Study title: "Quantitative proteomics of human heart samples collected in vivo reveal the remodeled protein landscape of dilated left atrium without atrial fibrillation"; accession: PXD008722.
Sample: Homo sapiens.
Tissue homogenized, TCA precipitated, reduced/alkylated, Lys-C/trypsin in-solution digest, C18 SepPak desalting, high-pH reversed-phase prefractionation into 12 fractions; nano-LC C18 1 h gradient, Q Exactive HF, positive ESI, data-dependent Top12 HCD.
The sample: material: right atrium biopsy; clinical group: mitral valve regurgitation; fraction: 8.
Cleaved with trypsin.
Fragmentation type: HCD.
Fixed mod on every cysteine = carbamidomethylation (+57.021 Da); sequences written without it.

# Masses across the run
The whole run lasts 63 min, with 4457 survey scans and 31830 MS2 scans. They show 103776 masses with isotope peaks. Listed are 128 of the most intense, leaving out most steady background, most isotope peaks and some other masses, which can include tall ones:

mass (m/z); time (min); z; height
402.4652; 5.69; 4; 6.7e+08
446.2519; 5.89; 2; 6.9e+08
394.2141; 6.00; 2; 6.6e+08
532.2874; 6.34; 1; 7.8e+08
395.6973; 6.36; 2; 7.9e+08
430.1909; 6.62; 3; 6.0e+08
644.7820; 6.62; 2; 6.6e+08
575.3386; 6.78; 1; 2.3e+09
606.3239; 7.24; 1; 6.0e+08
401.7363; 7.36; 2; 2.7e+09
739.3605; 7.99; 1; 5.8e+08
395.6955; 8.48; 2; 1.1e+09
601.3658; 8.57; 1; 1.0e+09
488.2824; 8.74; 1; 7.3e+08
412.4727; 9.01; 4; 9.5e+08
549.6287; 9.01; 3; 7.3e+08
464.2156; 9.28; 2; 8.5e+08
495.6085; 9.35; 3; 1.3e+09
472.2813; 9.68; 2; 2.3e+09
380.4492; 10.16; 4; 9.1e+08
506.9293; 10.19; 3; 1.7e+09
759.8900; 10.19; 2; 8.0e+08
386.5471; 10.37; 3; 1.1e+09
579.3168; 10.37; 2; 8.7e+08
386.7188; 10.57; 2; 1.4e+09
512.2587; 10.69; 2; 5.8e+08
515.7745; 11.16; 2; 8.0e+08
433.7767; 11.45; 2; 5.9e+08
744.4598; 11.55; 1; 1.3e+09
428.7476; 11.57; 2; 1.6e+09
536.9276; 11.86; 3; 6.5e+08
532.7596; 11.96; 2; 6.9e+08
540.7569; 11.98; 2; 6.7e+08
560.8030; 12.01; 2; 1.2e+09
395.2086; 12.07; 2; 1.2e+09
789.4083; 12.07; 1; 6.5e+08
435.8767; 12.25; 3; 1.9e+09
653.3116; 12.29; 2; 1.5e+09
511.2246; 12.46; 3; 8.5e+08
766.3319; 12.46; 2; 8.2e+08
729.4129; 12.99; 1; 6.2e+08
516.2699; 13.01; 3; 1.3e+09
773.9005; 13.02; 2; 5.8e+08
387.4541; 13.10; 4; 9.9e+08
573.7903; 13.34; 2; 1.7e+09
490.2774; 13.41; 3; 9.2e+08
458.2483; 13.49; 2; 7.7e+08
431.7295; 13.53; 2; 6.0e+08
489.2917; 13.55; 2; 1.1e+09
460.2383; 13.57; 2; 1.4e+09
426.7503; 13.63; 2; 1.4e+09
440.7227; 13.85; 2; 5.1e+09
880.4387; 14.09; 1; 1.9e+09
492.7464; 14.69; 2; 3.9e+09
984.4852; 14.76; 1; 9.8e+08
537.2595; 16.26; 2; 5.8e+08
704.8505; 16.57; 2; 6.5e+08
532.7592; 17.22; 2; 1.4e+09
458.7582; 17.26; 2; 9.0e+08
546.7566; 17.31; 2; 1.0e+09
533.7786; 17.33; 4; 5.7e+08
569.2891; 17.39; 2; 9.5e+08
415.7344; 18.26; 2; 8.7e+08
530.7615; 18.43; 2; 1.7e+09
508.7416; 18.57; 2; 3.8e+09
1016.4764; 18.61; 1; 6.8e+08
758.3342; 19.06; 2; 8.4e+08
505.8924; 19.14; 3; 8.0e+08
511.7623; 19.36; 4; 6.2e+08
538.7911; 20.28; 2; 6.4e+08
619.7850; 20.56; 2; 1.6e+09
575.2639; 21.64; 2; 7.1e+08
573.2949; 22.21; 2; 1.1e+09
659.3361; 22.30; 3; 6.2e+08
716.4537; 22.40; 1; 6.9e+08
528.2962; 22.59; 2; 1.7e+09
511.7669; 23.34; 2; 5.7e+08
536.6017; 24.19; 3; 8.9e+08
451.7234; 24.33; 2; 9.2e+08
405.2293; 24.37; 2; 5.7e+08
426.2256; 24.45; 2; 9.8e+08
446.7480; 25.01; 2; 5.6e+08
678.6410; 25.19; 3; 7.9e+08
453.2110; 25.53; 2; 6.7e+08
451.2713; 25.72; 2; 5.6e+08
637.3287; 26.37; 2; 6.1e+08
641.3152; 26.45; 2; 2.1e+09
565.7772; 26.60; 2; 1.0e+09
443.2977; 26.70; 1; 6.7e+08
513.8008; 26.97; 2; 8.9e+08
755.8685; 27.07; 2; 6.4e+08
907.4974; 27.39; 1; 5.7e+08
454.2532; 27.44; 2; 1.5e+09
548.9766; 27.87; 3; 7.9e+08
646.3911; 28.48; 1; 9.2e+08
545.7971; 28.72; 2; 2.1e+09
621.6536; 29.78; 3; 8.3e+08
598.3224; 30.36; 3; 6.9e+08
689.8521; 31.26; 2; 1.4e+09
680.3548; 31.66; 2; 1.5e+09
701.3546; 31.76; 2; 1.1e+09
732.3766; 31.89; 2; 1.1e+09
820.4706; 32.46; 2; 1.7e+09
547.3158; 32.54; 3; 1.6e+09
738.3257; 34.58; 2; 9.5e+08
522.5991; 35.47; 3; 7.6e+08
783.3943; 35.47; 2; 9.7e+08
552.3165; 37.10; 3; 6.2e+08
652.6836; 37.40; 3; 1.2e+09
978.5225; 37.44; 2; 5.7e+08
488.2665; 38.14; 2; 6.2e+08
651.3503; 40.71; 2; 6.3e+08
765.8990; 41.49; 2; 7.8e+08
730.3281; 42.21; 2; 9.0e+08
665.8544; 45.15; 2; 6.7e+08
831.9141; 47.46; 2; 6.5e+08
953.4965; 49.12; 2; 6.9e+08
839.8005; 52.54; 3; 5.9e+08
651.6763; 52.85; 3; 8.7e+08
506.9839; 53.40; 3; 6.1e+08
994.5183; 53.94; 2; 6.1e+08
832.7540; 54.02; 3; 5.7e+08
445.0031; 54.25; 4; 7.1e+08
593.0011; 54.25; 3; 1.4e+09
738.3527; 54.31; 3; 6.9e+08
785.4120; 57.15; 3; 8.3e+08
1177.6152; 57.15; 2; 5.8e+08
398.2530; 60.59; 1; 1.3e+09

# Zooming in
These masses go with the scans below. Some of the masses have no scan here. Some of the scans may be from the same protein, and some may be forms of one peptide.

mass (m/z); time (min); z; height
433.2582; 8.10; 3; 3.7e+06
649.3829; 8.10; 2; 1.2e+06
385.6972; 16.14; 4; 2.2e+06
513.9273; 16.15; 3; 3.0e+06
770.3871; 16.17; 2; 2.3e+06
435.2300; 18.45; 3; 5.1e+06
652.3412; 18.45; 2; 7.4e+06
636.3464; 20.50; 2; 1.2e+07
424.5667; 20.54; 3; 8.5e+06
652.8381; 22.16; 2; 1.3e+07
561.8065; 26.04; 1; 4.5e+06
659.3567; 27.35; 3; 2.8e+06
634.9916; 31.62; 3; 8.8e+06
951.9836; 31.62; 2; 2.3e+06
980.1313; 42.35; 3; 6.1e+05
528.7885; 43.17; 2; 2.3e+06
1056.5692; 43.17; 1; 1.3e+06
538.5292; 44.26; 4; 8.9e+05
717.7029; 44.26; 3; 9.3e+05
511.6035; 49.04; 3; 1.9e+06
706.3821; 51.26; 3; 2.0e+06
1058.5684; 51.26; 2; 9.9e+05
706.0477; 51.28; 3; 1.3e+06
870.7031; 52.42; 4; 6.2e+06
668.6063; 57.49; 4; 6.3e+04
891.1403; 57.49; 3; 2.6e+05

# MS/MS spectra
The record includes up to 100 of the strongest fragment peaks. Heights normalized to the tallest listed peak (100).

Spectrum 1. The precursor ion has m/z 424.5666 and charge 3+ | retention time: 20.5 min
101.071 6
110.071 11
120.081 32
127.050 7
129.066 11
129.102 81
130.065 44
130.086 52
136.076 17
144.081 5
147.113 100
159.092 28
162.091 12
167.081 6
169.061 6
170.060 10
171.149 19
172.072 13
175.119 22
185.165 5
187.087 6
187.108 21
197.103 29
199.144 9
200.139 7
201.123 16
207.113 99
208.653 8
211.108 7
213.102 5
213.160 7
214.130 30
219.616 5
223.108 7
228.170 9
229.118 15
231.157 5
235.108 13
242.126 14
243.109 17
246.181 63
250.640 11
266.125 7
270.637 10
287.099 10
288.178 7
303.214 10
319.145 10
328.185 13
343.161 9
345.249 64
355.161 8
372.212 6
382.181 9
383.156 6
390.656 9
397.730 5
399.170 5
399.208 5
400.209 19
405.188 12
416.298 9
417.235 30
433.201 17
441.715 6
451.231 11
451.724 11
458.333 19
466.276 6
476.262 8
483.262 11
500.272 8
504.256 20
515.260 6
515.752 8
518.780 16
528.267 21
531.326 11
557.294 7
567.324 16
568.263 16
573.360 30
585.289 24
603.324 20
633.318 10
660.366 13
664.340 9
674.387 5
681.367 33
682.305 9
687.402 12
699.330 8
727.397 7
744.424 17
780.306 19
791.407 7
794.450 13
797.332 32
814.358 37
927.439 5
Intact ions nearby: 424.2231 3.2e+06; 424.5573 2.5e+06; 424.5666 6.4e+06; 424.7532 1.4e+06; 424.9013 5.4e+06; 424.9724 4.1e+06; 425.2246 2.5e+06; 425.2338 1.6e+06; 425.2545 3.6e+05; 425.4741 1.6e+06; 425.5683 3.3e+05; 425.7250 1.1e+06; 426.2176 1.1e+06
Annotated peaks: 101.07 [imm. Q] | 129.10 [y1-H2O] | 130.09 [y1-NH3] | 147.11 [y1] | 159.09 [imm. W] | 197.10 [b2-NH3] | 214.13 [b2] | 228.17 [y2-H2O] | 246.18 [y2] | 287.10 [int GND] | 328.19 [int DIV] | 343.16 [int NDI] | 345.25 [y3] | 372.21 [a3] | 399.17 [b7-NH3^2] | 400.21 [b3] | 458.33 [y4] | 500.27 [a4] | 528.27 [b4] | 557.29 [a5] | 568.26 [b5-NH3] | 573.36 [y5] | 585.29 [b5] | 682.31 [b6-NH3] | 687.40 [y6] | 699.33 [b6] | 727.40 [y7-NH3] | 744.42 [y7] | 797.33 [b7-NH3] | 814.36 [b7] | 927.44 [b8]
Hits:
1. GRWQGNDIVVK (99%)
Protein: Scaffold protein ILK (ILK, Q13418)
Looks chimeric with: SFAGNLNTYKR, 3+, precursor 424.22. Ions: 175.12 [y1] | 235.11 [b2] | 303.21 [y2] | 466.28 [y3] | 567.32 [y4] | 681.37 [y5] | 794.45 [y6]

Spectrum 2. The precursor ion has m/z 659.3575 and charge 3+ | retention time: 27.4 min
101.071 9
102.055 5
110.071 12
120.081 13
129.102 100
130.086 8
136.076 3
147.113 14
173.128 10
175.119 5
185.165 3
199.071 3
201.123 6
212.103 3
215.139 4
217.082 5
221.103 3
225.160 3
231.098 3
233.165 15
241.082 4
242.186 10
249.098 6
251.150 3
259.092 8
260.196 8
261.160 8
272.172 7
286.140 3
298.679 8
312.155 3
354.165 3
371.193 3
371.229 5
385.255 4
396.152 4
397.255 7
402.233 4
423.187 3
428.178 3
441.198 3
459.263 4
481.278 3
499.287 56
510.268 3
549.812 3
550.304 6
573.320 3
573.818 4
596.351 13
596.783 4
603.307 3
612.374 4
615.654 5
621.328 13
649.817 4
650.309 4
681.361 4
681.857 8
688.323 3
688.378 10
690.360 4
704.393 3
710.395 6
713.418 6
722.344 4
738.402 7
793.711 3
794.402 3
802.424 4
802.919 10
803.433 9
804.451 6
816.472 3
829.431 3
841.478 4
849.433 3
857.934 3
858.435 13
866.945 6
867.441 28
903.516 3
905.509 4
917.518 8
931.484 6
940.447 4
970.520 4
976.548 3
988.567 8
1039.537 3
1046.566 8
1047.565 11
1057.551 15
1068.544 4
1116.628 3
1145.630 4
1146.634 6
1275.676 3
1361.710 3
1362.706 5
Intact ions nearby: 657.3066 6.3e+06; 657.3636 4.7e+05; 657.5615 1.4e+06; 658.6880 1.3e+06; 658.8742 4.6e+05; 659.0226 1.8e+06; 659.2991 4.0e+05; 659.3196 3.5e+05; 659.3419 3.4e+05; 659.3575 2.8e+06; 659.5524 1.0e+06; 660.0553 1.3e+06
Annotated peaks: 101.07 [imm. Q] | 102.06 [imm. E] | 110.07 [imm. H] | 129.10 [y1-H2O] | 130.09 [y1-NH3] | 136.08 [imm. Y] | 147.11 [y1] | 225.16 [b2-NH3] | 242.19 [b2] | 260.20 [y2] | 371.23 [b3] | 397.26 [y3] | 459.26 [y7^2] | 573.32 [y9^2] | 573.82 [y9^2 13C] | 681.36 [y11^2] | 681.86 [y11^2 13C] | 688.38 [y5] | 802.42 [y13^2] | 802.92 [y13^2 13C] | 816.47 [y6] | 829.43 [b7] | 857.93 [b14^2] | 858.44 [y14-NH3^2] | 866.95 [y14^2] | 867.44 [y14^2 13C] | 917.52 [y7] | 1039.54 [b9-H2O] | 1046.57 [y8] | 1047.57 [y8 13C] | 1057.55 [b9] | 1145.63 [y9] | 1146.63 [y9 13C] | 1361.71 [y11] | 1362.71 [y11 13C]
Hits:
1. LKEELSEVETKYQHLK as its M+2 isotope (99%)
Protein: Early endosome antigen 1 (EEA1, Q15075)

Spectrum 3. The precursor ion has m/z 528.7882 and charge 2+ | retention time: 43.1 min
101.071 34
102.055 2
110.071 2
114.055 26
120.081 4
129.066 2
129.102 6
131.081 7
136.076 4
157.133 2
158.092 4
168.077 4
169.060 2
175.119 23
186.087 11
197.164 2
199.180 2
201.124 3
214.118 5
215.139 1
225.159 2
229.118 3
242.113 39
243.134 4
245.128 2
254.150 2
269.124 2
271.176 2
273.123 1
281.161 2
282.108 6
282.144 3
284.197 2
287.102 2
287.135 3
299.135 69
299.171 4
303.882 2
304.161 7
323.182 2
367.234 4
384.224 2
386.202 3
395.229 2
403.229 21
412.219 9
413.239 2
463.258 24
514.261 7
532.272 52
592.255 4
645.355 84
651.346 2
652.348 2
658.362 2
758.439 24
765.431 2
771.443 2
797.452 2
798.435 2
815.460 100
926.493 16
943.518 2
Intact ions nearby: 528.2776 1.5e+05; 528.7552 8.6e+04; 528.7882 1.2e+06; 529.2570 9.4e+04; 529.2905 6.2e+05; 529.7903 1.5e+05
Annotated peaks: 101.07 [imm. Q] | 102.06 [imm. E] | 114.06 [b1] | 158.09 [y1-NH3] | 175.12 [y1] | 186.09 [int QG] | 201.12 [int EV-CO] | 214.12 [a2] | 215.14 [int IE-CO] | 229.12 [int EV] | 242.11 [b2] | 243.13 [int IE] | 282.11 [b3-NH3] | 284.20 [int GLI] | 287.14 [y2-NH3] | 299.14 [b3] | 299.17 [int QGL] | 304.16 [y2] | 323.18 [y5^2] | 384.22 [a4] | 386.20 [y3-NH3] | 403.23 [y3] | 412.22 [b4] | 413.24 [int GLIE] | 463.26 [y8-H2O^2] | 514.26 [y4-H2O] | 532.27 [y4] | 645.36 [y5] | 758.44 [y6] | 797.45 [y7-H2O] | 798.44 [y7-NH3] | 815.46 [y7] | 926.49 [y8-NH3] | 943.52 [y8]
Hits:
1. [Acetyl]-AQGLIEVER (99%)
Protein: Thiamine-triphosphatase (THTPA, Q9BU02)

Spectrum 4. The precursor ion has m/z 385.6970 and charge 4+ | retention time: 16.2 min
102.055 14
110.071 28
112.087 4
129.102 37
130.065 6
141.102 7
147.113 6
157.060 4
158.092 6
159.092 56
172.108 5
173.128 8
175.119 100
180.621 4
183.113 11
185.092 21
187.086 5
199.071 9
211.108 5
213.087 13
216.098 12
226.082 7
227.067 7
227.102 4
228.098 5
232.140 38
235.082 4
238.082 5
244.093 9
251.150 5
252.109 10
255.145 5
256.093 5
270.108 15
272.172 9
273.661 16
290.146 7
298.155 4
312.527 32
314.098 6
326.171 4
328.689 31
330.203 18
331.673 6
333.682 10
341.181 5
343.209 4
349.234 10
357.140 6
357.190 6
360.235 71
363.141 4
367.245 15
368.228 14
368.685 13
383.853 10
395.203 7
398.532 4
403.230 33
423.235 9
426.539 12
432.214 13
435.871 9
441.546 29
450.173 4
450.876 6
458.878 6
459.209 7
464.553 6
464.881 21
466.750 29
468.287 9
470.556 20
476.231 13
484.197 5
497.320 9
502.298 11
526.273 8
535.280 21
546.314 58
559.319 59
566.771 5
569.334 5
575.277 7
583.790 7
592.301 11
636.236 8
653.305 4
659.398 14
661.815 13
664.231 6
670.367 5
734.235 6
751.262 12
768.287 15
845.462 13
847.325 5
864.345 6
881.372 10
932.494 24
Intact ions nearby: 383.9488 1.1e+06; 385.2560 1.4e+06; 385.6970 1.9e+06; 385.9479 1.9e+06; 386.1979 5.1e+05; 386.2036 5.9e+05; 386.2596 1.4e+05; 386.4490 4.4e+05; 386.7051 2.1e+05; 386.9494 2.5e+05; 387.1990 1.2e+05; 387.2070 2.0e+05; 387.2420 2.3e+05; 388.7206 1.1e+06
Annotated peaks: 102.06 [imm. E] | 110.07 [imm. H] | 112.09 [imm. R-NH3] | 158.09 [y1-NH3] | 159.09 [imm. W] | 172.11 [y3-NH3^2] | 175.12 [y1] | 180.62 [y3^2] | 211.11 [b2-NH3] | 216.10 [int NE-CO] | 226.08 [int NE-H2O] | 232.14 [y2] | 244.09 [int NE] | 252.11 [int NH] | 273.66 [y4^2] | 330.20 [y5^2] | 343.21 [y3-NH3] | 357.19 [y9^3] | 360.24 [y3] | 395.20 [y10^3] | 423.24 [y7^2] | 466.75 [y8^2] | 476.23 [y12^3] | 526.27 [y9-H2O^2] | 535.28 [y9^2] | 546.31 [y4] | 583.79 [y10-NH3^2] | 592.30 [y10^2] | 659.40 [y5] | 845.46 [y7] | 864.35 [b8-NH3] | 881.37 [b8] | 932.49 [y8]
Hits:
1. LNENHSGELWKGR (99%)
Protein: Scaffold protein ILK (ILK, Q13418)
Looks chimeric with: DPGVLDR, 2+, precursor 386.20. Ions: 213.09 [b2] | 270.11 [b3] | 290.15 [y2] | 403.23 [y3] | 502.30 [y4] | 559.32 [y5]

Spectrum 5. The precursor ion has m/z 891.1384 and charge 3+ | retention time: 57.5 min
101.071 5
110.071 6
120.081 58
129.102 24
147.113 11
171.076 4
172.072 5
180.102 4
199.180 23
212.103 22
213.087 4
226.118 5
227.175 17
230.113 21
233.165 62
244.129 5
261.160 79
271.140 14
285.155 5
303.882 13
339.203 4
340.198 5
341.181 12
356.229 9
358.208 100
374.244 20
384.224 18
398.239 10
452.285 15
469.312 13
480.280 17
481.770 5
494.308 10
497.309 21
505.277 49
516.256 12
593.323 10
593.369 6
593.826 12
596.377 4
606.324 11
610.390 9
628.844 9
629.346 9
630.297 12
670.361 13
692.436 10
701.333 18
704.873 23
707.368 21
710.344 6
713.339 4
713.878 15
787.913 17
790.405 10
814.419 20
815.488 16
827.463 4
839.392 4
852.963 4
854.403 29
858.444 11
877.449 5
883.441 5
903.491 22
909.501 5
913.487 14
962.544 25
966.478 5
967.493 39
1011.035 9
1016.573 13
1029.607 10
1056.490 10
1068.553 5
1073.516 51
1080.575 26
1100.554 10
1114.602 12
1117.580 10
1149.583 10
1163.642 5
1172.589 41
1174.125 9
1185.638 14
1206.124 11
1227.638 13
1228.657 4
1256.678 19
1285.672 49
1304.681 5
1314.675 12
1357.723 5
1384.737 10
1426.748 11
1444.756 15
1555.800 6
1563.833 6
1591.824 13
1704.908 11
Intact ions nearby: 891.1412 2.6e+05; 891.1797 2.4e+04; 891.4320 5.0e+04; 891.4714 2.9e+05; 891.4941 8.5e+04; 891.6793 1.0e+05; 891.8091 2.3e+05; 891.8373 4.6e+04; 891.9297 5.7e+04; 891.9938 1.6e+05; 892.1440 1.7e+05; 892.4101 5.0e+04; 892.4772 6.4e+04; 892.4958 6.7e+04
Annotated peaks: 120.08 [imm. F] | 129.10 [y1-H2O] | 147.11 [y1] | 199.18 [int IL-CO] | 212.10 [int PN] | 227.18 [int IL] | 233.17 [a2] | 244.13 [y2-NH3] | 261.16 [b2] | 340.20 [y3-H2O] | 341.18 [y3-NH3] | 356.23 [b3-H2O] | 358.21 [y3] | 374.24 [b3] | 505.28 [y4] | 593.32 [b11^2] | 593.83 [b11^2 13C] | 606.32 [y5] | 628.84 [b12^2] | 629.35 [b12^2 13C] | 670.36 [b13-H2O^2] | 707.37 [y6] | 713.88 [b14-H2O^2] | 787.91 [b15-NH3^2] | 790.41 [y7-CH4SO] | 852.96 [b16^2] | 854.40 [y7] | 903.49 [y8-CH4SO] | 909.50 [b17^2] | 967.49 [y8] | 1016.57 [y9-CH4SO] | 1080.58 [y9] | 1114.60 [b10] | 1117.58 [y21-CH4SO^2] | 1149.58 [y21^2] | 1163.64 [y10-CH4SO] | 1185.64 [b11] | 1206.12 [b22^2] | 1227.64 [y10] | 1256.68 [b12] | 1314.68 [y11] | 1357.72 [b13] | 1426.75 [b14-H2O] | 1444.76 [b14] | 1563.83 [a15] | 1591.82 [b15] | 1704.91 [b16]
Hits:
1. LFIVDARPAMAATSFILM[Oxidation]TTFPNK (99%)
Protein: NSFL1 cofactor p47 (NSFL1C, Q9UNZ2)

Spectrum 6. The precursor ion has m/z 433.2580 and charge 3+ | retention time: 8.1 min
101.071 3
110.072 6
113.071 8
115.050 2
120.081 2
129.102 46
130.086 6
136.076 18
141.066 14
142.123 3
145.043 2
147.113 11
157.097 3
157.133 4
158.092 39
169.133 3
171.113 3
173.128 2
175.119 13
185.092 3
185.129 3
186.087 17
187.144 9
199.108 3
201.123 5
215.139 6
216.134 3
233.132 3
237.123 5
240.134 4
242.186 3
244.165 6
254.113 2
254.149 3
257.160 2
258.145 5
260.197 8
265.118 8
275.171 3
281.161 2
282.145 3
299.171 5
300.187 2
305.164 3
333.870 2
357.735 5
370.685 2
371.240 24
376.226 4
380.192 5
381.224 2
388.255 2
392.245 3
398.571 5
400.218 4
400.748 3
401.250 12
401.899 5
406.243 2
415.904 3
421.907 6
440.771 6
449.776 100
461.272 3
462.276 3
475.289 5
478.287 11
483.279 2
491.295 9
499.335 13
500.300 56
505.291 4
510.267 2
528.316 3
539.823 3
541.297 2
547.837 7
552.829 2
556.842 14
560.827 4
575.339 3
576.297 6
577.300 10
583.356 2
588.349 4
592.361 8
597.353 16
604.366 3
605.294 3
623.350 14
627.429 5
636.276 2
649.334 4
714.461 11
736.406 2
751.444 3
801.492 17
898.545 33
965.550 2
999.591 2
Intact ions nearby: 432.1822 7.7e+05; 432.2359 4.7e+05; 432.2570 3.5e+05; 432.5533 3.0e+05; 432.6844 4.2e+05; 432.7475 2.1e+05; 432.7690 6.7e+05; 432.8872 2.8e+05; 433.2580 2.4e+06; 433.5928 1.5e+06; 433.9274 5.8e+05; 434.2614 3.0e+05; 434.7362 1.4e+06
Annotated peaks: 157.10 [int PS-CO] | 157.13 [int AL-CO] | 158.09 [a2] | 171.11 [int TP-CO] | 175.12 [y1] | 185.09 [int PS] | 185.13 [int AL] | 186.09 [b2] | 187.14 [int LT-CO] | 199.11 [int TP] | 215.14 [int LT] | 216.13 [int SK] | 257.16 [y2-NH3] | 281.16 [b3-H2O] | 282.15 [b3-NH3] | 299.17 [b3] | 333.87 [y9^3] | 357.74 [y6^2] | 371.24 [y3] | 392.25 [y7-H2O^2] | 400.22 [b4] | 401.25 [y7^2] | 440.77 [y8-H2O^2] | 449.78 [y8^2] | 491.30 [y9-H2O^2] | 499.34 [y4] | 500.30 [y9^2] | 528.32 [int PSSKK] | 547.84 [y10-H2O^2] | 556.84 [y10^2] | 583.36 [y11-H2O^2] | 592.36 [y11^2] | 627.43 [y5] | 714.46 [y6] | 801.49 [y7] | 898.55 [y8] | 999.59 [y9]
Hits:
1. NALTPSSKKPVR (99%)
Protein: Early endosome antigen 1 (EEA1, Q15075)
Looks chimeric with: LKLEHPK, 2+, precursor 432.77. Ions: 147.11 [y1] | 242.19 [b2] | 244.17 [y2] | 381.22 [y3] | 510.27 [y4] | 623.35 [y5] | 751.44 [y6]

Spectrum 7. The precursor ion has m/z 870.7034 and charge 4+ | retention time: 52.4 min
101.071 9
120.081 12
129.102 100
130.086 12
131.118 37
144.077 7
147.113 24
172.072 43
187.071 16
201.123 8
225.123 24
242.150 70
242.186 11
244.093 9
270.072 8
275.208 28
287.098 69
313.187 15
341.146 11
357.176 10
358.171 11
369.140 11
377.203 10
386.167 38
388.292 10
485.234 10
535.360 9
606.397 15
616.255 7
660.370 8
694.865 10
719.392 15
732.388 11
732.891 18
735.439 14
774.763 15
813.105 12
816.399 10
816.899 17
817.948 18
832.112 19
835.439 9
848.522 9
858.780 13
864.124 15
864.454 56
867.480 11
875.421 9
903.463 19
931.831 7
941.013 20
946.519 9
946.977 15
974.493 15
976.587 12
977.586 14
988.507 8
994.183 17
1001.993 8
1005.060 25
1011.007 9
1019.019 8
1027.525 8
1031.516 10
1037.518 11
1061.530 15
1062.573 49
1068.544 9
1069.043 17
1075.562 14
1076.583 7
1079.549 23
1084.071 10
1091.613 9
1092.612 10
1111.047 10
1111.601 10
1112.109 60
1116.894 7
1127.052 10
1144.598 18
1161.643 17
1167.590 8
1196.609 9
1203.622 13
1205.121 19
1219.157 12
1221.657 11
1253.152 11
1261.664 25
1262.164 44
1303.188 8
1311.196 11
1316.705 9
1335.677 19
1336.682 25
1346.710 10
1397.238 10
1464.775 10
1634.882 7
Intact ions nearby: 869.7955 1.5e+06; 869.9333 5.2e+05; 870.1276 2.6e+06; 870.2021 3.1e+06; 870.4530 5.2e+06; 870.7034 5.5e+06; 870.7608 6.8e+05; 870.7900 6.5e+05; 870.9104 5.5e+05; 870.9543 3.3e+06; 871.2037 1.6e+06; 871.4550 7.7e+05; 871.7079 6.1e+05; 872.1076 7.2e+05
Annotated peaks: 101.07 [imm. Q] | 129.10 [y1-H2O] | 130.09 [y1-NH3] | 147.11 [y1] | 225.12 [b2-NH3] | 242.15 [b2] | 244.09 [int GEG] | 313.19 [b3] | 357.18 [int EQV] | 377.20 [y3] | 386.17 [int QEQ] | 485.23 [int QEQV] | 719.39 [y6] | 931.83 [y24^3] | 946.52 [y8] | 1019.02 [y17-NH3^2] | 1027.53 [y17^2] | 1075.56 [y9] | 1079.55 [y29^3] | 1084.07 [y18^2] | 1196.61 [y20-NH3^2] | 1203.62 [y10] | 1205.12 [y20^2] | 1253.15 [y21-NH3^2] | 1261.66 [y21^2] | 1262.16 [y21^2 13C] | 1311.20 [y22^2] | 1316.71 [y11] | 1346.71 [y23^2] | 1397.24 [y24^2]
Hits:
1. IQAGEGETAVLNQLQEKNHTLQEQVTQLTEK as its M+2 isotope (99%)
Protein: Early endosome antigen 1 (EEA1, Q15075)

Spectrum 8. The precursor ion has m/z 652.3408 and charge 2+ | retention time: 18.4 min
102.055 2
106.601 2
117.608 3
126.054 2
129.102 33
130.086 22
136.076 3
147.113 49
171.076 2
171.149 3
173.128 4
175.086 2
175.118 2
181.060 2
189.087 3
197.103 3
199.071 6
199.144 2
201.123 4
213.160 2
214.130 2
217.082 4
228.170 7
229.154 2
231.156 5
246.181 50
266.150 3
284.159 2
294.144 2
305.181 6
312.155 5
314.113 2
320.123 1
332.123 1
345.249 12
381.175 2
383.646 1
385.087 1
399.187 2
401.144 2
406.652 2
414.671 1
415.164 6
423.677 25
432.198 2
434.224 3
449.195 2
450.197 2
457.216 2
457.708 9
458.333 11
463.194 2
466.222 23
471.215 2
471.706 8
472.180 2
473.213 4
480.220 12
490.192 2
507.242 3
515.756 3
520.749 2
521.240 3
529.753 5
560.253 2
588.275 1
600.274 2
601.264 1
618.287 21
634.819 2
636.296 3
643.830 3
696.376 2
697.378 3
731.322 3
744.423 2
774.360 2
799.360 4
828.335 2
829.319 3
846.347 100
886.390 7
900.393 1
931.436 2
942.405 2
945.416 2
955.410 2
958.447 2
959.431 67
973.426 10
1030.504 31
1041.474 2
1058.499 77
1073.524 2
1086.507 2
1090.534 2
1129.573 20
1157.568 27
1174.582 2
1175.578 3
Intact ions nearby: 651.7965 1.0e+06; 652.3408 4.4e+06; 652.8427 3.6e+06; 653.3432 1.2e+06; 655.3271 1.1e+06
Relative to scan 1, this peptide measures about 31.99 Da heavier. Shared peaks include that scan's b2, y1, y2, y3, y4 and y7. Shifted by that mass: scan 1's b3 to 432.20, b4 to 560.25, b6 to 731.32, b7 to 846.35, b8 to 959.43.
Annotated peaks: 129.10 [y1-H2O] | 130.09 [y1-NH3] | 147.11 [y1] | 171.15 [int VV-CO] | 197.10 [b2-NH3] | 199.14 [int VV] | 213.16 [int IV] | 214.13 [b2] | 228.17 [y2-H2O] | 229.15 [y2-NH3] | 246.18 [y2] | 345.25 [y3] | 414.67 [b7-H2O^2] | 423.68 [b7^2] | 432.20 [b3] | 458.33 [y4] | 471.22 [b8-H2O^2] | 471.71 [b8-NH3^2] | 480.22 [b8^2] | 520.75 [b9-H2O^2] | 521.24 [b9-NH3^2] | 529.75 [b9^2] | 560.25 [b4] | 643.83 [precursor-NH3^2] | 731.32 [b6] | 744.42 [y7] | 828.34 [b7-H2O] | 829.32 [b7-NH3] | 846.35 [b7] | 931.44 [a8] | 942.41 [b8-NH3] | 959.43 [b8] | 1030.50 [a9] | 1041.47 [b9-NH3] | 1058.50 [b9] | 1073.52 [y9-NH3] | 1129.57 [a10] | 1157.57 [b10]
Hits:
1. GRW[Dioxidation]QGNDIVVK (90%)
Protein: Scaffold protein ILK (ILK, Q13418)

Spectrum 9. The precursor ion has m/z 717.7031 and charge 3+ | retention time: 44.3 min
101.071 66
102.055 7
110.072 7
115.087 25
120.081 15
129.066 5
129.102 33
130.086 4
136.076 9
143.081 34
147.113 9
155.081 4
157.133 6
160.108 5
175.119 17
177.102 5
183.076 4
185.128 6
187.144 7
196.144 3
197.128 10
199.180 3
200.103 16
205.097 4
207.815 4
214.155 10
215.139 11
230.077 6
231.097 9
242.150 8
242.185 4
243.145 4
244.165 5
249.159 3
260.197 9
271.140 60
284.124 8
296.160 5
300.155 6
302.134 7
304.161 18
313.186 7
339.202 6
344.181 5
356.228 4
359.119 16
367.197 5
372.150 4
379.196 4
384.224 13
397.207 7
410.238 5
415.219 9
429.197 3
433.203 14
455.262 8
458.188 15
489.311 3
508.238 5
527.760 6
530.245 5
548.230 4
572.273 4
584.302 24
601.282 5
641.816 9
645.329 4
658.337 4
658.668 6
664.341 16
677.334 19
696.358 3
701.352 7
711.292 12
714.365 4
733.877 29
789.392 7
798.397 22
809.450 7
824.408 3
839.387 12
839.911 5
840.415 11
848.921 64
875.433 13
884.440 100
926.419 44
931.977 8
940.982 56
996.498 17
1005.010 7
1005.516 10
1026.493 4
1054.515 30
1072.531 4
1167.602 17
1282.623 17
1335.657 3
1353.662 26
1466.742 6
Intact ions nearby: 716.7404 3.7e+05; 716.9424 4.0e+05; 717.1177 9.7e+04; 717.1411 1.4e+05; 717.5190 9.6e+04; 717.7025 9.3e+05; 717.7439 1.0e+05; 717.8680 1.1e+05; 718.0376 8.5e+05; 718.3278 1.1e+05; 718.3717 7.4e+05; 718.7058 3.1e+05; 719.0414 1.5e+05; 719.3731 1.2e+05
Annotated peaks: 101.07 [imm. Q] | 102.06 [imm. E] | 115.09 [a2] | 136.08 [imm. Y] | 143.08 [b2] | 157.13 [int LA-CO] | 175.12 [y1] | 185.13 [int LA] | 200.10 [int AQ] | 214.16 [int QL-CO] | 231.10 [int TE] | 242.15 [int QL] | 242.19 [int IK] | 243.15 [a3] | 271.14 [b3] | 284.12 [int ATE-H2O] | 300.16 [int IAD] | 302.13 [int ATE] | 304.16 [y2] | 313.19 [int AQL] | 344.18 [int TEI] | 356.23 [a4] | 367.20 [b4-NH3] | 379.20 [int SKY] | 384.22 [b4] | 415.22 [int LATE] | 429.20 [int EIAD] | 433.20 [y3] | 455.26 [b5] | 527.76 [y8^2] | 548.23 [y4] | 584.30 [y9^2] | 641.82 [y10^2] | 677.33 [y11^2] | 711.29 [y5] | 733.88 [y12^2] | 789.39 [y13-H2O^2] | 798.40 [y13^2] | 839.39 [y6] | 839.91 [y14-H2O^2] | 840.42 [y14-NH3^2] | 848.92 [y14^2] | 875.43 [y15-H2O^2] | 884.44 [y15^2] | 926.42 [y7] | 931.98 [y16-H2O^2] | 940.98 [y16^2] | 996.50 [y17-NH3^2] | 1005.01 [y17^2] | 1005.52 [y17^2 13C] | 1054.52 [y8] | 1167.60 [y9] | 1282.62 [y10] | 1335.66 [y11-H2O] | 1353.66 [y11] | 1466.74 [y12]
Hits:
1. AAQLATEIADIKSKYDEER (99%)
Protein: Early endosome antigen 1 (EEA1, Q15075)

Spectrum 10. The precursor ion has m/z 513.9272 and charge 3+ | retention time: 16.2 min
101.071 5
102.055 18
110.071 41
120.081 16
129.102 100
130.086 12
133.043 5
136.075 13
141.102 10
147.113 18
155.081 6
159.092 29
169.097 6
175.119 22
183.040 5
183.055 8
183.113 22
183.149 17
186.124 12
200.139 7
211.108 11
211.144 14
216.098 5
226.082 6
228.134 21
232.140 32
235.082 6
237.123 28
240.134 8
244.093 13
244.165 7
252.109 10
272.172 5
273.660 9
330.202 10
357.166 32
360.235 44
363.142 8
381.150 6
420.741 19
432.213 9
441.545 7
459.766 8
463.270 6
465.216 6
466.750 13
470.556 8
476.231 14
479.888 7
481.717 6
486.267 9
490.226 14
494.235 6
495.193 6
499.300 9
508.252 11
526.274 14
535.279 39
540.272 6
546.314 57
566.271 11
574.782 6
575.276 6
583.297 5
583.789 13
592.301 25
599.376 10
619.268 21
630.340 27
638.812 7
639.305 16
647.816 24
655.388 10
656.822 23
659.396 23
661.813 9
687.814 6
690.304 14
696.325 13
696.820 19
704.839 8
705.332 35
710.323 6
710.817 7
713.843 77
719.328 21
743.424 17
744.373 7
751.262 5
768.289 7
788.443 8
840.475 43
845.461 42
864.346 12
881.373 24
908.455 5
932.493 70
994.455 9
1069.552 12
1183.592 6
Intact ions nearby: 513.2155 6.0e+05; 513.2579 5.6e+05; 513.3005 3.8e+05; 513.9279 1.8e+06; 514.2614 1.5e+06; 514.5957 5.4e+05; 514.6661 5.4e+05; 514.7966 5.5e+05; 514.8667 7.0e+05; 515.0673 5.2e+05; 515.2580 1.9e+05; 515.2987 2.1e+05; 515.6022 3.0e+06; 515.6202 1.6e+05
The same neutral mass as scan 4, at another charge and at about the same time. Shared peaks include scan 4's y5, y5^2, y7, y8, y8^2, y9^2, y10^2 and y12^3.
Annotated peaks: 102.06 [imm. E] | 110.07 [imm. H] | 159.09 [imm. W] | 175.12 [y1] | 186.12 [int KG] | 200.14 [a2] | 211.11 [b2-NH3] | 216.10 [int NE-CO] | 226.08 [int NE-H2O] | 228.13 [b2] | 232.14 [y2] | 244.09 [int NE] | 252.11 [int NH] | 273.66 [y4^2] | 330.20 [y5^2] | 360.24 [y3] | 363.14 [int ENH-H2O] | 381.15 [int ENH] | 466.75 [y8^2] | 476.23 [y12^3] | 495.19 [int NENH] | 508.25 [precursor-NH3^3] | 526.27 [y9-H2O^2] | 535.28 [y9^2] | 546.31 [y4] | 583.30 [y10-H2O^2] | 583.79 [y10-NH3^2] | 592.30 [y10^2] | 647.82 [y11-H2O^2] | 656.82 [y11^2] | 659.40 [y5] | 704.84 [y12-H2O^2] | 705.33 [y12-NH3^2] | 713.84 [y12^2] | 788.44 [y6] | 845.46 [y7] | 864.35 [b8-NH3] | 881.37 [b8] | 932.49 [y8] | 994.46 [b9] | 1069.55 [y9] | 1183.59 [y10]
Hits:
1. LNENHSGELWKGR (99%)
Protein: Scaffold protein ILK (ILK, Q13418)

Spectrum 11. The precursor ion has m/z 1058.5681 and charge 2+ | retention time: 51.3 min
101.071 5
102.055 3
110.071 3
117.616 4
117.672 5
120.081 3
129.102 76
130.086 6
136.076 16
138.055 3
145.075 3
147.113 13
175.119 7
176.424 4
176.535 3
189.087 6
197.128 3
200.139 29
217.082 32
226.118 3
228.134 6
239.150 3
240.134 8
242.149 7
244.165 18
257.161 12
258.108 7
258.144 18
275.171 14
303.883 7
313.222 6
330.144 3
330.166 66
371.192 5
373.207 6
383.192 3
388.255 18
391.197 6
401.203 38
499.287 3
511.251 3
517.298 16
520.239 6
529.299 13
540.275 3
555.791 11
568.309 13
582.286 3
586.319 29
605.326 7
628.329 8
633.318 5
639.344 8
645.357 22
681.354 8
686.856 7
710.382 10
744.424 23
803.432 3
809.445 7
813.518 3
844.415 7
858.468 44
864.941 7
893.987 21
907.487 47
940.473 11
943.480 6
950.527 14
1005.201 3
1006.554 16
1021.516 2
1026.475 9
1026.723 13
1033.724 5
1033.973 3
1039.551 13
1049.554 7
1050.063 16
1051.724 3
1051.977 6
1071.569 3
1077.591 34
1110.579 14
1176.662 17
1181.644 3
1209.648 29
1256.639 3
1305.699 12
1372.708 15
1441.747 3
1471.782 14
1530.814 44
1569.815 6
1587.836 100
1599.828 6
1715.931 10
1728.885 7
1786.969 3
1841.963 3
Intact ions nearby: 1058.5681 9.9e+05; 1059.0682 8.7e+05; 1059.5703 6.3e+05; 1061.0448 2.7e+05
Annotated peaks: 101.07 [imm. Q] | 102.06 [imm. E] | 129.10 [y1-H2O] | 130.09 [y1-NH3] | 136.08 [imm. Y] | 147.11 [y1] | 189.09 [a2] | 200.14 [int AK] | 217.08 [b2] | 226.12 [int PQ] | 228.13 [int VQ] | 242.15 [int LQ] | 257.16 [y2-H2O] | 258.11 [int QE] | 258.14 [y2-NH3] | 275.17 [y2] | 313.22 [int LAK] | 330.17 [b3] | 371.19 [int QEL] | 373.21 [a4] | 383.19 [b4-H2O] | 388.26 [y3] | 391.20 [int YVQ] | 401.20 [b4] | 499.29 [y4-H2O] | 517.30 [y4] | 520.24 [int YVQE] | 529.30 [b5] | 555.79 [b11^2] | 568.31 [b6-H2O] | 586.32 [b6] | 605.33 [b12^2] | 628.33 [y5-NH3] | 645.36 [y5] | 686.86 [b13^2] | 744.42 [y6] | 858.47 [y15^2] | 864.94 [b16^2] | 893.99 [y16^2] | 907.49 [y7] | 940.47 [b9] | 950.53 [y17^2] | 1006.55 [y8] | 1049.55 [precursor-H2O^2] | 1050.06 [precursor-NH3^2] | 1077.59 [y9] | 1110.58 [b11] | 1176.66 [y10] | 1181.64 [a12] | 1209.65 [b12] | 1305.70 [y11] | 1372.71 [b13] | 1471.78 [b14] | 1530.81 [y13] | 1569.82 [y14-H2O] | 1587.84 [y14] | 1599.83 [b15] | 1715.93 [y15] | 1728.89 [b16] | 1786.97 [y16] | 1841.96 [b17]
Hits:
1. SELAKGPQEVAVYVQELQK (99%)
Protein: Early endosome antigen 1 (EEA1, Q15075)

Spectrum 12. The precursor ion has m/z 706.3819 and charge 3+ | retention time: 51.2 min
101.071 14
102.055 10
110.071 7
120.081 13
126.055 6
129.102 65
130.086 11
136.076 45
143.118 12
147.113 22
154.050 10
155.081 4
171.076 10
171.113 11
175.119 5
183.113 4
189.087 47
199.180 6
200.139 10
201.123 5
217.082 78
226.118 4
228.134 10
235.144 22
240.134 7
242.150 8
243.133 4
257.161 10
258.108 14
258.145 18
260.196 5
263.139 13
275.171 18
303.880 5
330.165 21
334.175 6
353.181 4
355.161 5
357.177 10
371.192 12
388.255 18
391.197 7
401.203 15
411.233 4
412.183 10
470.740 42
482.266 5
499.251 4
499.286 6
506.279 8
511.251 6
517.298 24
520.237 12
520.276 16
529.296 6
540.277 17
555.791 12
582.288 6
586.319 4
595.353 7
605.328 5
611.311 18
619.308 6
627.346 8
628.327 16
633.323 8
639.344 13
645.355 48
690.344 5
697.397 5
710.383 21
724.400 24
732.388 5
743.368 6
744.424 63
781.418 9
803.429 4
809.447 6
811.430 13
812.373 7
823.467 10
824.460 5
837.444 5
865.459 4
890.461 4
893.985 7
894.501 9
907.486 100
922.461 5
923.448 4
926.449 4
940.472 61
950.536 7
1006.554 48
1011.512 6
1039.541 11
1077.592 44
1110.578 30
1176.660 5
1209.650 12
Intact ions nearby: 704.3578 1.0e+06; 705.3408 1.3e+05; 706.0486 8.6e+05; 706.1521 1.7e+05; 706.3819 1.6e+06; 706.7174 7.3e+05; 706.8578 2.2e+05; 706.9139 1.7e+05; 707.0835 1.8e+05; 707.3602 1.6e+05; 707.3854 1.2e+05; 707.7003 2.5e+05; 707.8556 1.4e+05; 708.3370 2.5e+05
Annotated peaks: 101.07 [imm. Q] | 102.06 [imm. E] | 129.10 [y1-H2O] | 130.09 [y1-NH3] | 136.08 [imm. Y] | 143.12 [int VA-CO] | 147.11 [y1] | 155.08 [int GP] | 171.11 [int VA] | 189.09 [a2] | 200.14 [int AK] | 217.08 [b2] | 226.12 [int PQ] | 228.13 [int VQ] | 235.14 [int VY-CO] | 242.15 [int LQ] | 243.13 [int EL] | 257.16 [y2-H2O] | 258.11 [int QE] | 258.15 [y2-NH3] | 263.14 [int VY] | 275.17 [y2] | 330.17 [b3] | 334.18 [int AVY] | 353.18 [int QEL-H2O] | 355.16 [int PQE] | 357.18 [int QEV] | 371.19 [int QEL] | 388.26 [y3] | 391.20 [int YVQ] | 401.20 [b4] | 411.23 [int KGPQ] | 412.18 [int GPQE] | 470.74 [b9^2] | 499.25 [int QELQ] | 499.29 [y4-H2O] | 517.30 [y4] | 520.24 [int YVQE] | 520.28 [b10^2] | 529.30 [b5] | 555.79 [b11^2] | 586.32 [b6] | 605.33 [b12^2] | 627.35 [y5-H2O] | 628.33 [y5-NH3] | 645.36 [y5] | 744.42 [y6] | 811.43 [b8] | 890.46 [y7-NH3] | 893.99 [y16^2] | 907.49 [y7] | 922.46 [b9-H2O] | 923.45 [b9-NH3] | 940.47 [b9] | 950.54 [y17^2] | 1006.55 [y8] | 1039.54 [b10] | 1077.59 [y9] | 1110.58 [b11] | 1176.66 [y10] | 1209.65 [b12]
Hits:
1. SELAKGPQEVAVYVQELQK as its M+1 isotope (99%)
Protein: Early endosome antigen 1 (EEA1, Q15075)

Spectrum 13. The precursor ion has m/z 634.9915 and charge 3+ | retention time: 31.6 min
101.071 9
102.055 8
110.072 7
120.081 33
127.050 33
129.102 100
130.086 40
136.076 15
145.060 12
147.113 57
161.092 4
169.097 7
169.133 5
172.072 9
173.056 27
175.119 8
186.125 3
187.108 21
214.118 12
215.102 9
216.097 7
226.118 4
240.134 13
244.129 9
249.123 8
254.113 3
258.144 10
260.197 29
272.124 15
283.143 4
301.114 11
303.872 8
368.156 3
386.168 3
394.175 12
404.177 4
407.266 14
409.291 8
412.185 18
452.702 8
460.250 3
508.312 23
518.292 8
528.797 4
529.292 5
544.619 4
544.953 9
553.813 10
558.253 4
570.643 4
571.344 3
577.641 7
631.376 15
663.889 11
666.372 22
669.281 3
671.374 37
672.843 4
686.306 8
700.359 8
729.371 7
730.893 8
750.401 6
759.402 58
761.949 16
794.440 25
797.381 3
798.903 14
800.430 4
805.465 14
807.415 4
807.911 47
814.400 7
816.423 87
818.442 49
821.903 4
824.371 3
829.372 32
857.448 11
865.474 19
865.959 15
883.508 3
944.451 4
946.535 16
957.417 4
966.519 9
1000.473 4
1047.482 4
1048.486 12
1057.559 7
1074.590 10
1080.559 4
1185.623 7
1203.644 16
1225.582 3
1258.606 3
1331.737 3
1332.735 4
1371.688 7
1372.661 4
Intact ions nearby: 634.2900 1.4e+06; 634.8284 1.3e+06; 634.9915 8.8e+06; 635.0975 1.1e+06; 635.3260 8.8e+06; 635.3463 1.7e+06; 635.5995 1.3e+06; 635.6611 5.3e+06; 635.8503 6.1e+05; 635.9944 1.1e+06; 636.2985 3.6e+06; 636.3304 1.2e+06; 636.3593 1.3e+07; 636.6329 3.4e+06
Annotated peaks: 101.07 [imm. Q] | 102.06 [imm. E] | 120.08 [imm. F] | 129.10 [y1-H2O] | 130.09 [y1-NH3] | 136.08 [imm. Y] | 145.06 [a2] | 147.11 [y1] | 172.07 [int NG] | 173.06 [b2] | 186.13 [int VN-CO] | 187.11 [int DV-CO] | 214.12 [int VN] | 215.10 [int DV] | 240.13 [int EK-H2O] | 244.13 [a3] | 249.12 [int TF] | 254.11 [b3-H2O] | 258.14 [int EK] | 260.20 [y2] | 272.12 [b3] | 301.11 [int NGE] | 368.16 [b4-H2O] | 386.17 [b4] | 394.18 [int FYT-H2O] | 407.27 [y3] | 412.19 [int FYT] | 508.31 [y4] | 528.80 [y8-H2O^2] | 529.29 [y8-NH3^2] | 544.62 [y13^3] | 577.64 [y14^3] | 666.37 [y10^2] | 671.37 [y5] | 730.89 [y11^2] | 750.40 [y12-H2O^2] | 759.40 [y12^2] | 800.43 [y6-H2O] | 807.42 [y13-H2O^2] | 807.91 [y13-NH3^2] | 816.42 [y13^2] | 818.44 [y6] | 829.37 [b8] | 857.45 [y14-NH3^2] | 865.96 [y14^2] | 946.54 [y7] | 957.42 [b9] | 1057.56 [y8-NH3] | 1074.59 [y8] | 1185.62 [y9-H2O] | 1203.64 [y9] | 1331.74 [y10] | 1332.74 [y10 13C]
Hits:
1. GDVNGEKEQKFYTFLK (99%)
Protein: Glutathione peroxidase 3 (GPX3, P22352)

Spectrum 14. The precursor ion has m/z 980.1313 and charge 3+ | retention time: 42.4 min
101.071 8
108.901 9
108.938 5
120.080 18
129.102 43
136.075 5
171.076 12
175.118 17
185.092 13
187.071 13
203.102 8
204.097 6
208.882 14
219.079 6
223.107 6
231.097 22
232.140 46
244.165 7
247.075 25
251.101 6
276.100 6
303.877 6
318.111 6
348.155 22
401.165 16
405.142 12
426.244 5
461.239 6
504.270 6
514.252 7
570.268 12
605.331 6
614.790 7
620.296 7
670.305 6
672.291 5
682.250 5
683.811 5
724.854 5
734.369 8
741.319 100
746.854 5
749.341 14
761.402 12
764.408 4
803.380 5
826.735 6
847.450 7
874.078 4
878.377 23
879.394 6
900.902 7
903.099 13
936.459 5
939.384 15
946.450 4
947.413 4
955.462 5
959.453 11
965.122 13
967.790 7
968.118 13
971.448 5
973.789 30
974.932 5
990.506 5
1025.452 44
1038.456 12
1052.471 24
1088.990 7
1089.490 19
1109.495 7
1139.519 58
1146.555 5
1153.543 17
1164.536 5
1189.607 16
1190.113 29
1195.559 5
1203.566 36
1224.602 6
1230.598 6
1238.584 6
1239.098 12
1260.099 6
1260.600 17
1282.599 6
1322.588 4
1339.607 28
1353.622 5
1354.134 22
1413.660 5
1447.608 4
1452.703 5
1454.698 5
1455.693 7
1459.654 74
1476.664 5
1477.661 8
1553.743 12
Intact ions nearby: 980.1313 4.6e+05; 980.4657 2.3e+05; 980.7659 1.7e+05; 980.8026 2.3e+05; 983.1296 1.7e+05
Annotated peaks: 101.07 [imm. Q] | 120.08 [imm. F] | 175.12 [y1] | 187.07 [int GE] | 203.10 [a2] | 231.10 [b2] | 232.14 [y2] | 401.17 [b4-H2O] | 514.25 [b5-H2O] | 620.30 [y6] | 670.31 [y12^2] | 683.81 [b12-H2O^2] | 749.34 [y7] | 761.40 [b7] | 878.38 [y8] | 900.90 [y16^2] | 903.10 [y24^3] | 973.79 [precursor-H2O^3] | 990.51 [b9] | 1025.45 [y9] | 1038.46 [y18^2] | 1088.99 [y19^2] | 1089.49 [y19^2 13C] | 1139.52 [y20^2] | 1153.54 [y10] | 1203.57 [y21^2] | 1224.60 [b11] | 1260.10 [y22^2] | 1260.60 [b22^2] | 1282.60 [y11] | 1322.59 [y12-NH3] | 1339.61 [y12] | 1353.62 [b24^2] | 1354.13 [y24^2] | 1452.70 [y13] | 1553.74 [y14]
Hits:
1. TESTLKTTQFSCTLGEKFEETTADGR as its M+1 isotope (99%)
Protein: Fatty acid-binding protein 5 (FABP5, Q01469)

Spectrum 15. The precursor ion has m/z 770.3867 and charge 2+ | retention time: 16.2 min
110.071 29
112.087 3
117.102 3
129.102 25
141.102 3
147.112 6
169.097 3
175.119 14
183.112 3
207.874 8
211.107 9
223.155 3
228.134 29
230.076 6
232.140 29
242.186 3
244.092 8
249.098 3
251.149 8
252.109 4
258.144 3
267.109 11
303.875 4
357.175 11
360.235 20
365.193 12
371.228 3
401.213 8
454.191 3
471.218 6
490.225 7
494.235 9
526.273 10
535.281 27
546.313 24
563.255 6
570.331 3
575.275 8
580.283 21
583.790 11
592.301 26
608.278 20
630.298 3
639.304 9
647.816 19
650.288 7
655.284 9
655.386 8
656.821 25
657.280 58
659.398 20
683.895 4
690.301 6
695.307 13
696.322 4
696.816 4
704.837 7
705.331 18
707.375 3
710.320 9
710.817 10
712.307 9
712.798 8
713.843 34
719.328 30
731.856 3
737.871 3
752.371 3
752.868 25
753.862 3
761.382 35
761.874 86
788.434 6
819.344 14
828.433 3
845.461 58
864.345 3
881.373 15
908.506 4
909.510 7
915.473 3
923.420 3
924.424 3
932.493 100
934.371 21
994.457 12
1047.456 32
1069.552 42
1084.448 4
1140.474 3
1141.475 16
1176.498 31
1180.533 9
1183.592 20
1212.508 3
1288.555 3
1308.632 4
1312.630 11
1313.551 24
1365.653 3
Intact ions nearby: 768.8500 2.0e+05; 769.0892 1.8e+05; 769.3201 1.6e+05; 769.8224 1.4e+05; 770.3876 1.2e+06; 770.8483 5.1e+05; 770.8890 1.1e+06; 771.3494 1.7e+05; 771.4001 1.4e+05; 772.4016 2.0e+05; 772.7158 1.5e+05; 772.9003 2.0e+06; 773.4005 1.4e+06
Same neutral mass as scan 4, in a different charge state and at about the same time. Shared peaks include that scan's y2, y3, y4, y5, y7, y8, y9^2 and y10^2.
Annotated peaks: 110.07 [imm. H] | 112.09 [imm. R-NH3] | 175.12 [y1] | 211.11 [b2-NH3] | 228.13 [b2] | 232.14 [y2] | 244.09 [int NE] | 252.11 [int NH] | 357.18 [b3] | 360.24 [y3] | 454.19 [b4-NH3] | 471.22 [b4] | 526.27 [y9-H2O^2] | 535.28 [y9^2] | 546.31 [y4] | 580.28 [a5] | 583.79 [y10-NH3^2] | 592.30 [y10^2] | 608.28 [b5] | 647.82 [y11-H2O^2] | 656.82 [y11^2] | 659.40 [y5] | 695.31 [b6] | 704.84 [y12-H2O^2] | 705.33 [y12-NH3^2] | 713.84 [y12^2] | 761.38 [precursor-H2O^2] | 761.87 [precursor-NH3^2] | 788.43 [y6] | 828.43 [y7-NH3] | 845.46 [y7] | 864.35 [b8-NH3] | 881.37 [b8] | 915.47 [y8-NH3] | 932.49 [y8] | 994.46 [b9] | 1069.55 [y9] | 1180.53 [b10] | 1183.59 [y10] | 1308.63 [b11] | 1312.63 [y11] | 1365.65 [b12]
Hits:
1. LNENHSGELWKGR (99%)
Protein: Scaffold protein ILK (ILK, Q13418)

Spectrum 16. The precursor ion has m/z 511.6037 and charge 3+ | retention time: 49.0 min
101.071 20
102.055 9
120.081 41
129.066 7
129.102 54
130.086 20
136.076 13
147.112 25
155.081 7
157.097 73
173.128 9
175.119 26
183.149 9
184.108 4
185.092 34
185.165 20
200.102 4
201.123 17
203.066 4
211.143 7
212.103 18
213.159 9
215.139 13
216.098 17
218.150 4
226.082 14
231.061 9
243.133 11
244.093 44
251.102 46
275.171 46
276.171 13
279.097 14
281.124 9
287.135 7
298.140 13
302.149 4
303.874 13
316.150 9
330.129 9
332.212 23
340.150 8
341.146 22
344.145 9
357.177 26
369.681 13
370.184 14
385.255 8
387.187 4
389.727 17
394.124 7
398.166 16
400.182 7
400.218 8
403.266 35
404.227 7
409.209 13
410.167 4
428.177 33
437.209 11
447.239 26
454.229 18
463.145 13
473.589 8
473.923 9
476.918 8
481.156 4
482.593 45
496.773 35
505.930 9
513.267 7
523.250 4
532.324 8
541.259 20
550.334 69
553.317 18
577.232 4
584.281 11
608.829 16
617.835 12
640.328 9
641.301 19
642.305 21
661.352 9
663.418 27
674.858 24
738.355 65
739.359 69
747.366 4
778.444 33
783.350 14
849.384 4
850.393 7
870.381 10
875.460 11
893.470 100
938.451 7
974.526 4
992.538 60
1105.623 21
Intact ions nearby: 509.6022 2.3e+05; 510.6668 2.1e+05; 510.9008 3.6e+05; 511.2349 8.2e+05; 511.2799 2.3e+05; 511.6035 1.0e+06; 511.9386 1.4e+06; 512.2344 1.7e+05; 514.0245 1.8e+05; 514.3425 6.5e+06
Annotated peaks: 101.07 [int GA-CO] | 102.06 [imm. E] | 120.08 [imm. F] | 129.07 [int GA] | 129.10 [y1-H2O] | 130.09 [y1-NH3] | 147.11 [y1] | 157.10 [a2] | 184.11 [int PN-CO] | 185.09 [b2] | 185.17 [int LV-CO] | 201.12 [y2-NH3] | 203.07 [int DD-CO] | 212.10 [int PN] | 213.16 [int LV] | 215.14 [int EL-CO] | 216.10 [int NE-CO] | 218.15 [y2] | 226.08 [int NE-H2O] | 231.06 [int DD] | 243.13 [int EL] | 244.09 [int NE] | 275.17 [y3] | 276.17 [int FK] | 281.12 [b3-H2O] | 330.13 [int VDD] | 332.21 [y6^2] | 341.15 [int PNE] | 344.15 [int DDL] | 357.18 [int NEL] | 385.26 [y4-H2O] | 389.73 [y7^2] | 400.18 [a4] | 403.27 [y4] | 404.23 [int FKGA] | 410.17 [b4-H2O] | 428.18 [b4] | 447.24 [y8^2] | 454.23 [int PNEL] | 482.59 [y13^3] | 496.77 [y9^2] | 505.93 [precursor-NH3^3] | 513.27 [a5] | 523.25 [b5-H2O] | 541.26 [b5] | 550.33 [y5] | 553.32 [y10^2] | 608.83 [y11-H2O^2] | 617.84 [y11^2] | 640.33 [b6] | 663.42 [y6] | 674.86 [y12^2] | 778.44 [y7] | 870.38 [b8] | 875.46 [y8-H2O] | 893.47 [y8] | 974.53 [y9-H2O] | 992.54 [y9] | 1105.62 [y10]
Hits:
1. SPNELVDDLFKGAK (99%)
Protein: NSFL1 cofactor p47 (NSFL1C, Q9UNZ2)

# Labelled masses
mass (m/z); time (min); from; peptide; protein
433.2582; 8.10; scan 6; NALTPSSKKPVR; EEA1
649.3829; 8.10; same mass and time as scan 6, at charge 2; NALTPSSKKPVR; EEA1
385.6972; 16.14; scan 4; LNENHSGELWKGR; ILK
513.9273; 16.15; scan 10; LNENHSGELWKGR; ILK
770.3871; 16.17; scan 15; LNENHSGELWKGR; ILK
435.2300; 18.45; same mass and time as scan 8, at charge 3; GRW[Dioxidation]QGNDIVVK; ILK
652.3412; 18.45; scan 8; GRW[Dioxidation]QGNDIVVK; ILK
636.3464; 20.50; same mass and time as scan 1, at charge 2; GRWQGNDIVVK; ILK
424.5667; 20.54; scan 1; GRWQGNDIVVK; ILK
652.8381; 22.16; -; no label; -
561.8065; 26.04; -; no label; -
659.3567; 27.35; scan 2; LKEELSEVETKYQHLK as its M+2 isotope; EEA1
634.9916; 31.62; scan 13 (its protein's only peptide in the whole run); GDVNGEKEQKFYTFLK; GPX3 (rests on one peptide)
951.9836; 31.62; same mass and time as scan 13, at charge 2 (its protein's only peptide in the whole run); GDVNGEKEQKFYTFLK; GPX3 (rests on one peptide)
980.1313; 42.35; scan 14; TESTLKTTQFSCTLGEKFEETTADGR as its M+1 isotope; FABP5
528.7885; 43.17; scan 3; [Acetyl]-AQGLIEVER; THTPA
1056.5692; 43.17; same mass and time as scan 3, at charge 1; [Acetyl]-AQGLIEVER; THTPA
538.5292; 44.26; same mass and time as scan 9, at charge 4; AAQLATEIADIKSKYDEER; EEA1
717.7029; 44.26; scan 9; AAQLATEIADIKSKYDEER; EEA1
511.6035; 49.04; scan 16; SPNELVDDLFKGAK; NSFL1C
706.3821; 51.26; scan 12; SELAKGPQEVAVYVQELQK as its M+1 isotope; EEA1
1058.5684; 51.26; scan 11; SELAKGPQEVAVYVQELQK; EEA1
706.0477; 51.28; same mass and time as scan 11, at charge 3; SELAKGPQEVAVYVQELQK; EEA1
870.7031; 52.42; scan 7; IQAGEGETAVLNQLQEKNHTLQEQVTQLTEK as its M+2 isotope; EEA1
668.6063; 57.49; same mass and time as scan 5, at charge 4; LFIVDARPAMAATSFILM[Oxidation]TTFPNK; NSFL1C
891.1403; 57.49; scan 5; LFIVDARPAMAATSFILM[Oxidation]TTFPNK; NSFL1C

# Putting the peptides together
- Scans 1, 4, 8, 10 and 15: 2 peptides of Scaffold protein ILK (ILK, Q13418). These scans cover residues 199-220 of its 452 residues.
- Scans 2, 6, 7, 9, 11 and 12: 5 peptides of Early endosome antigen 1 (EEA1, Q15075). These scans cover residues 165-183, 274-292, 377-392, 553-583 and 1389-1400 of its 1411 residues.
- Scans 5 and 16: 2 peptides of NSFL1 cofactor p47 (NSFL1C, Q9UNZ2). These scans cover residues 114-127 and 323-346 of its 370 residues.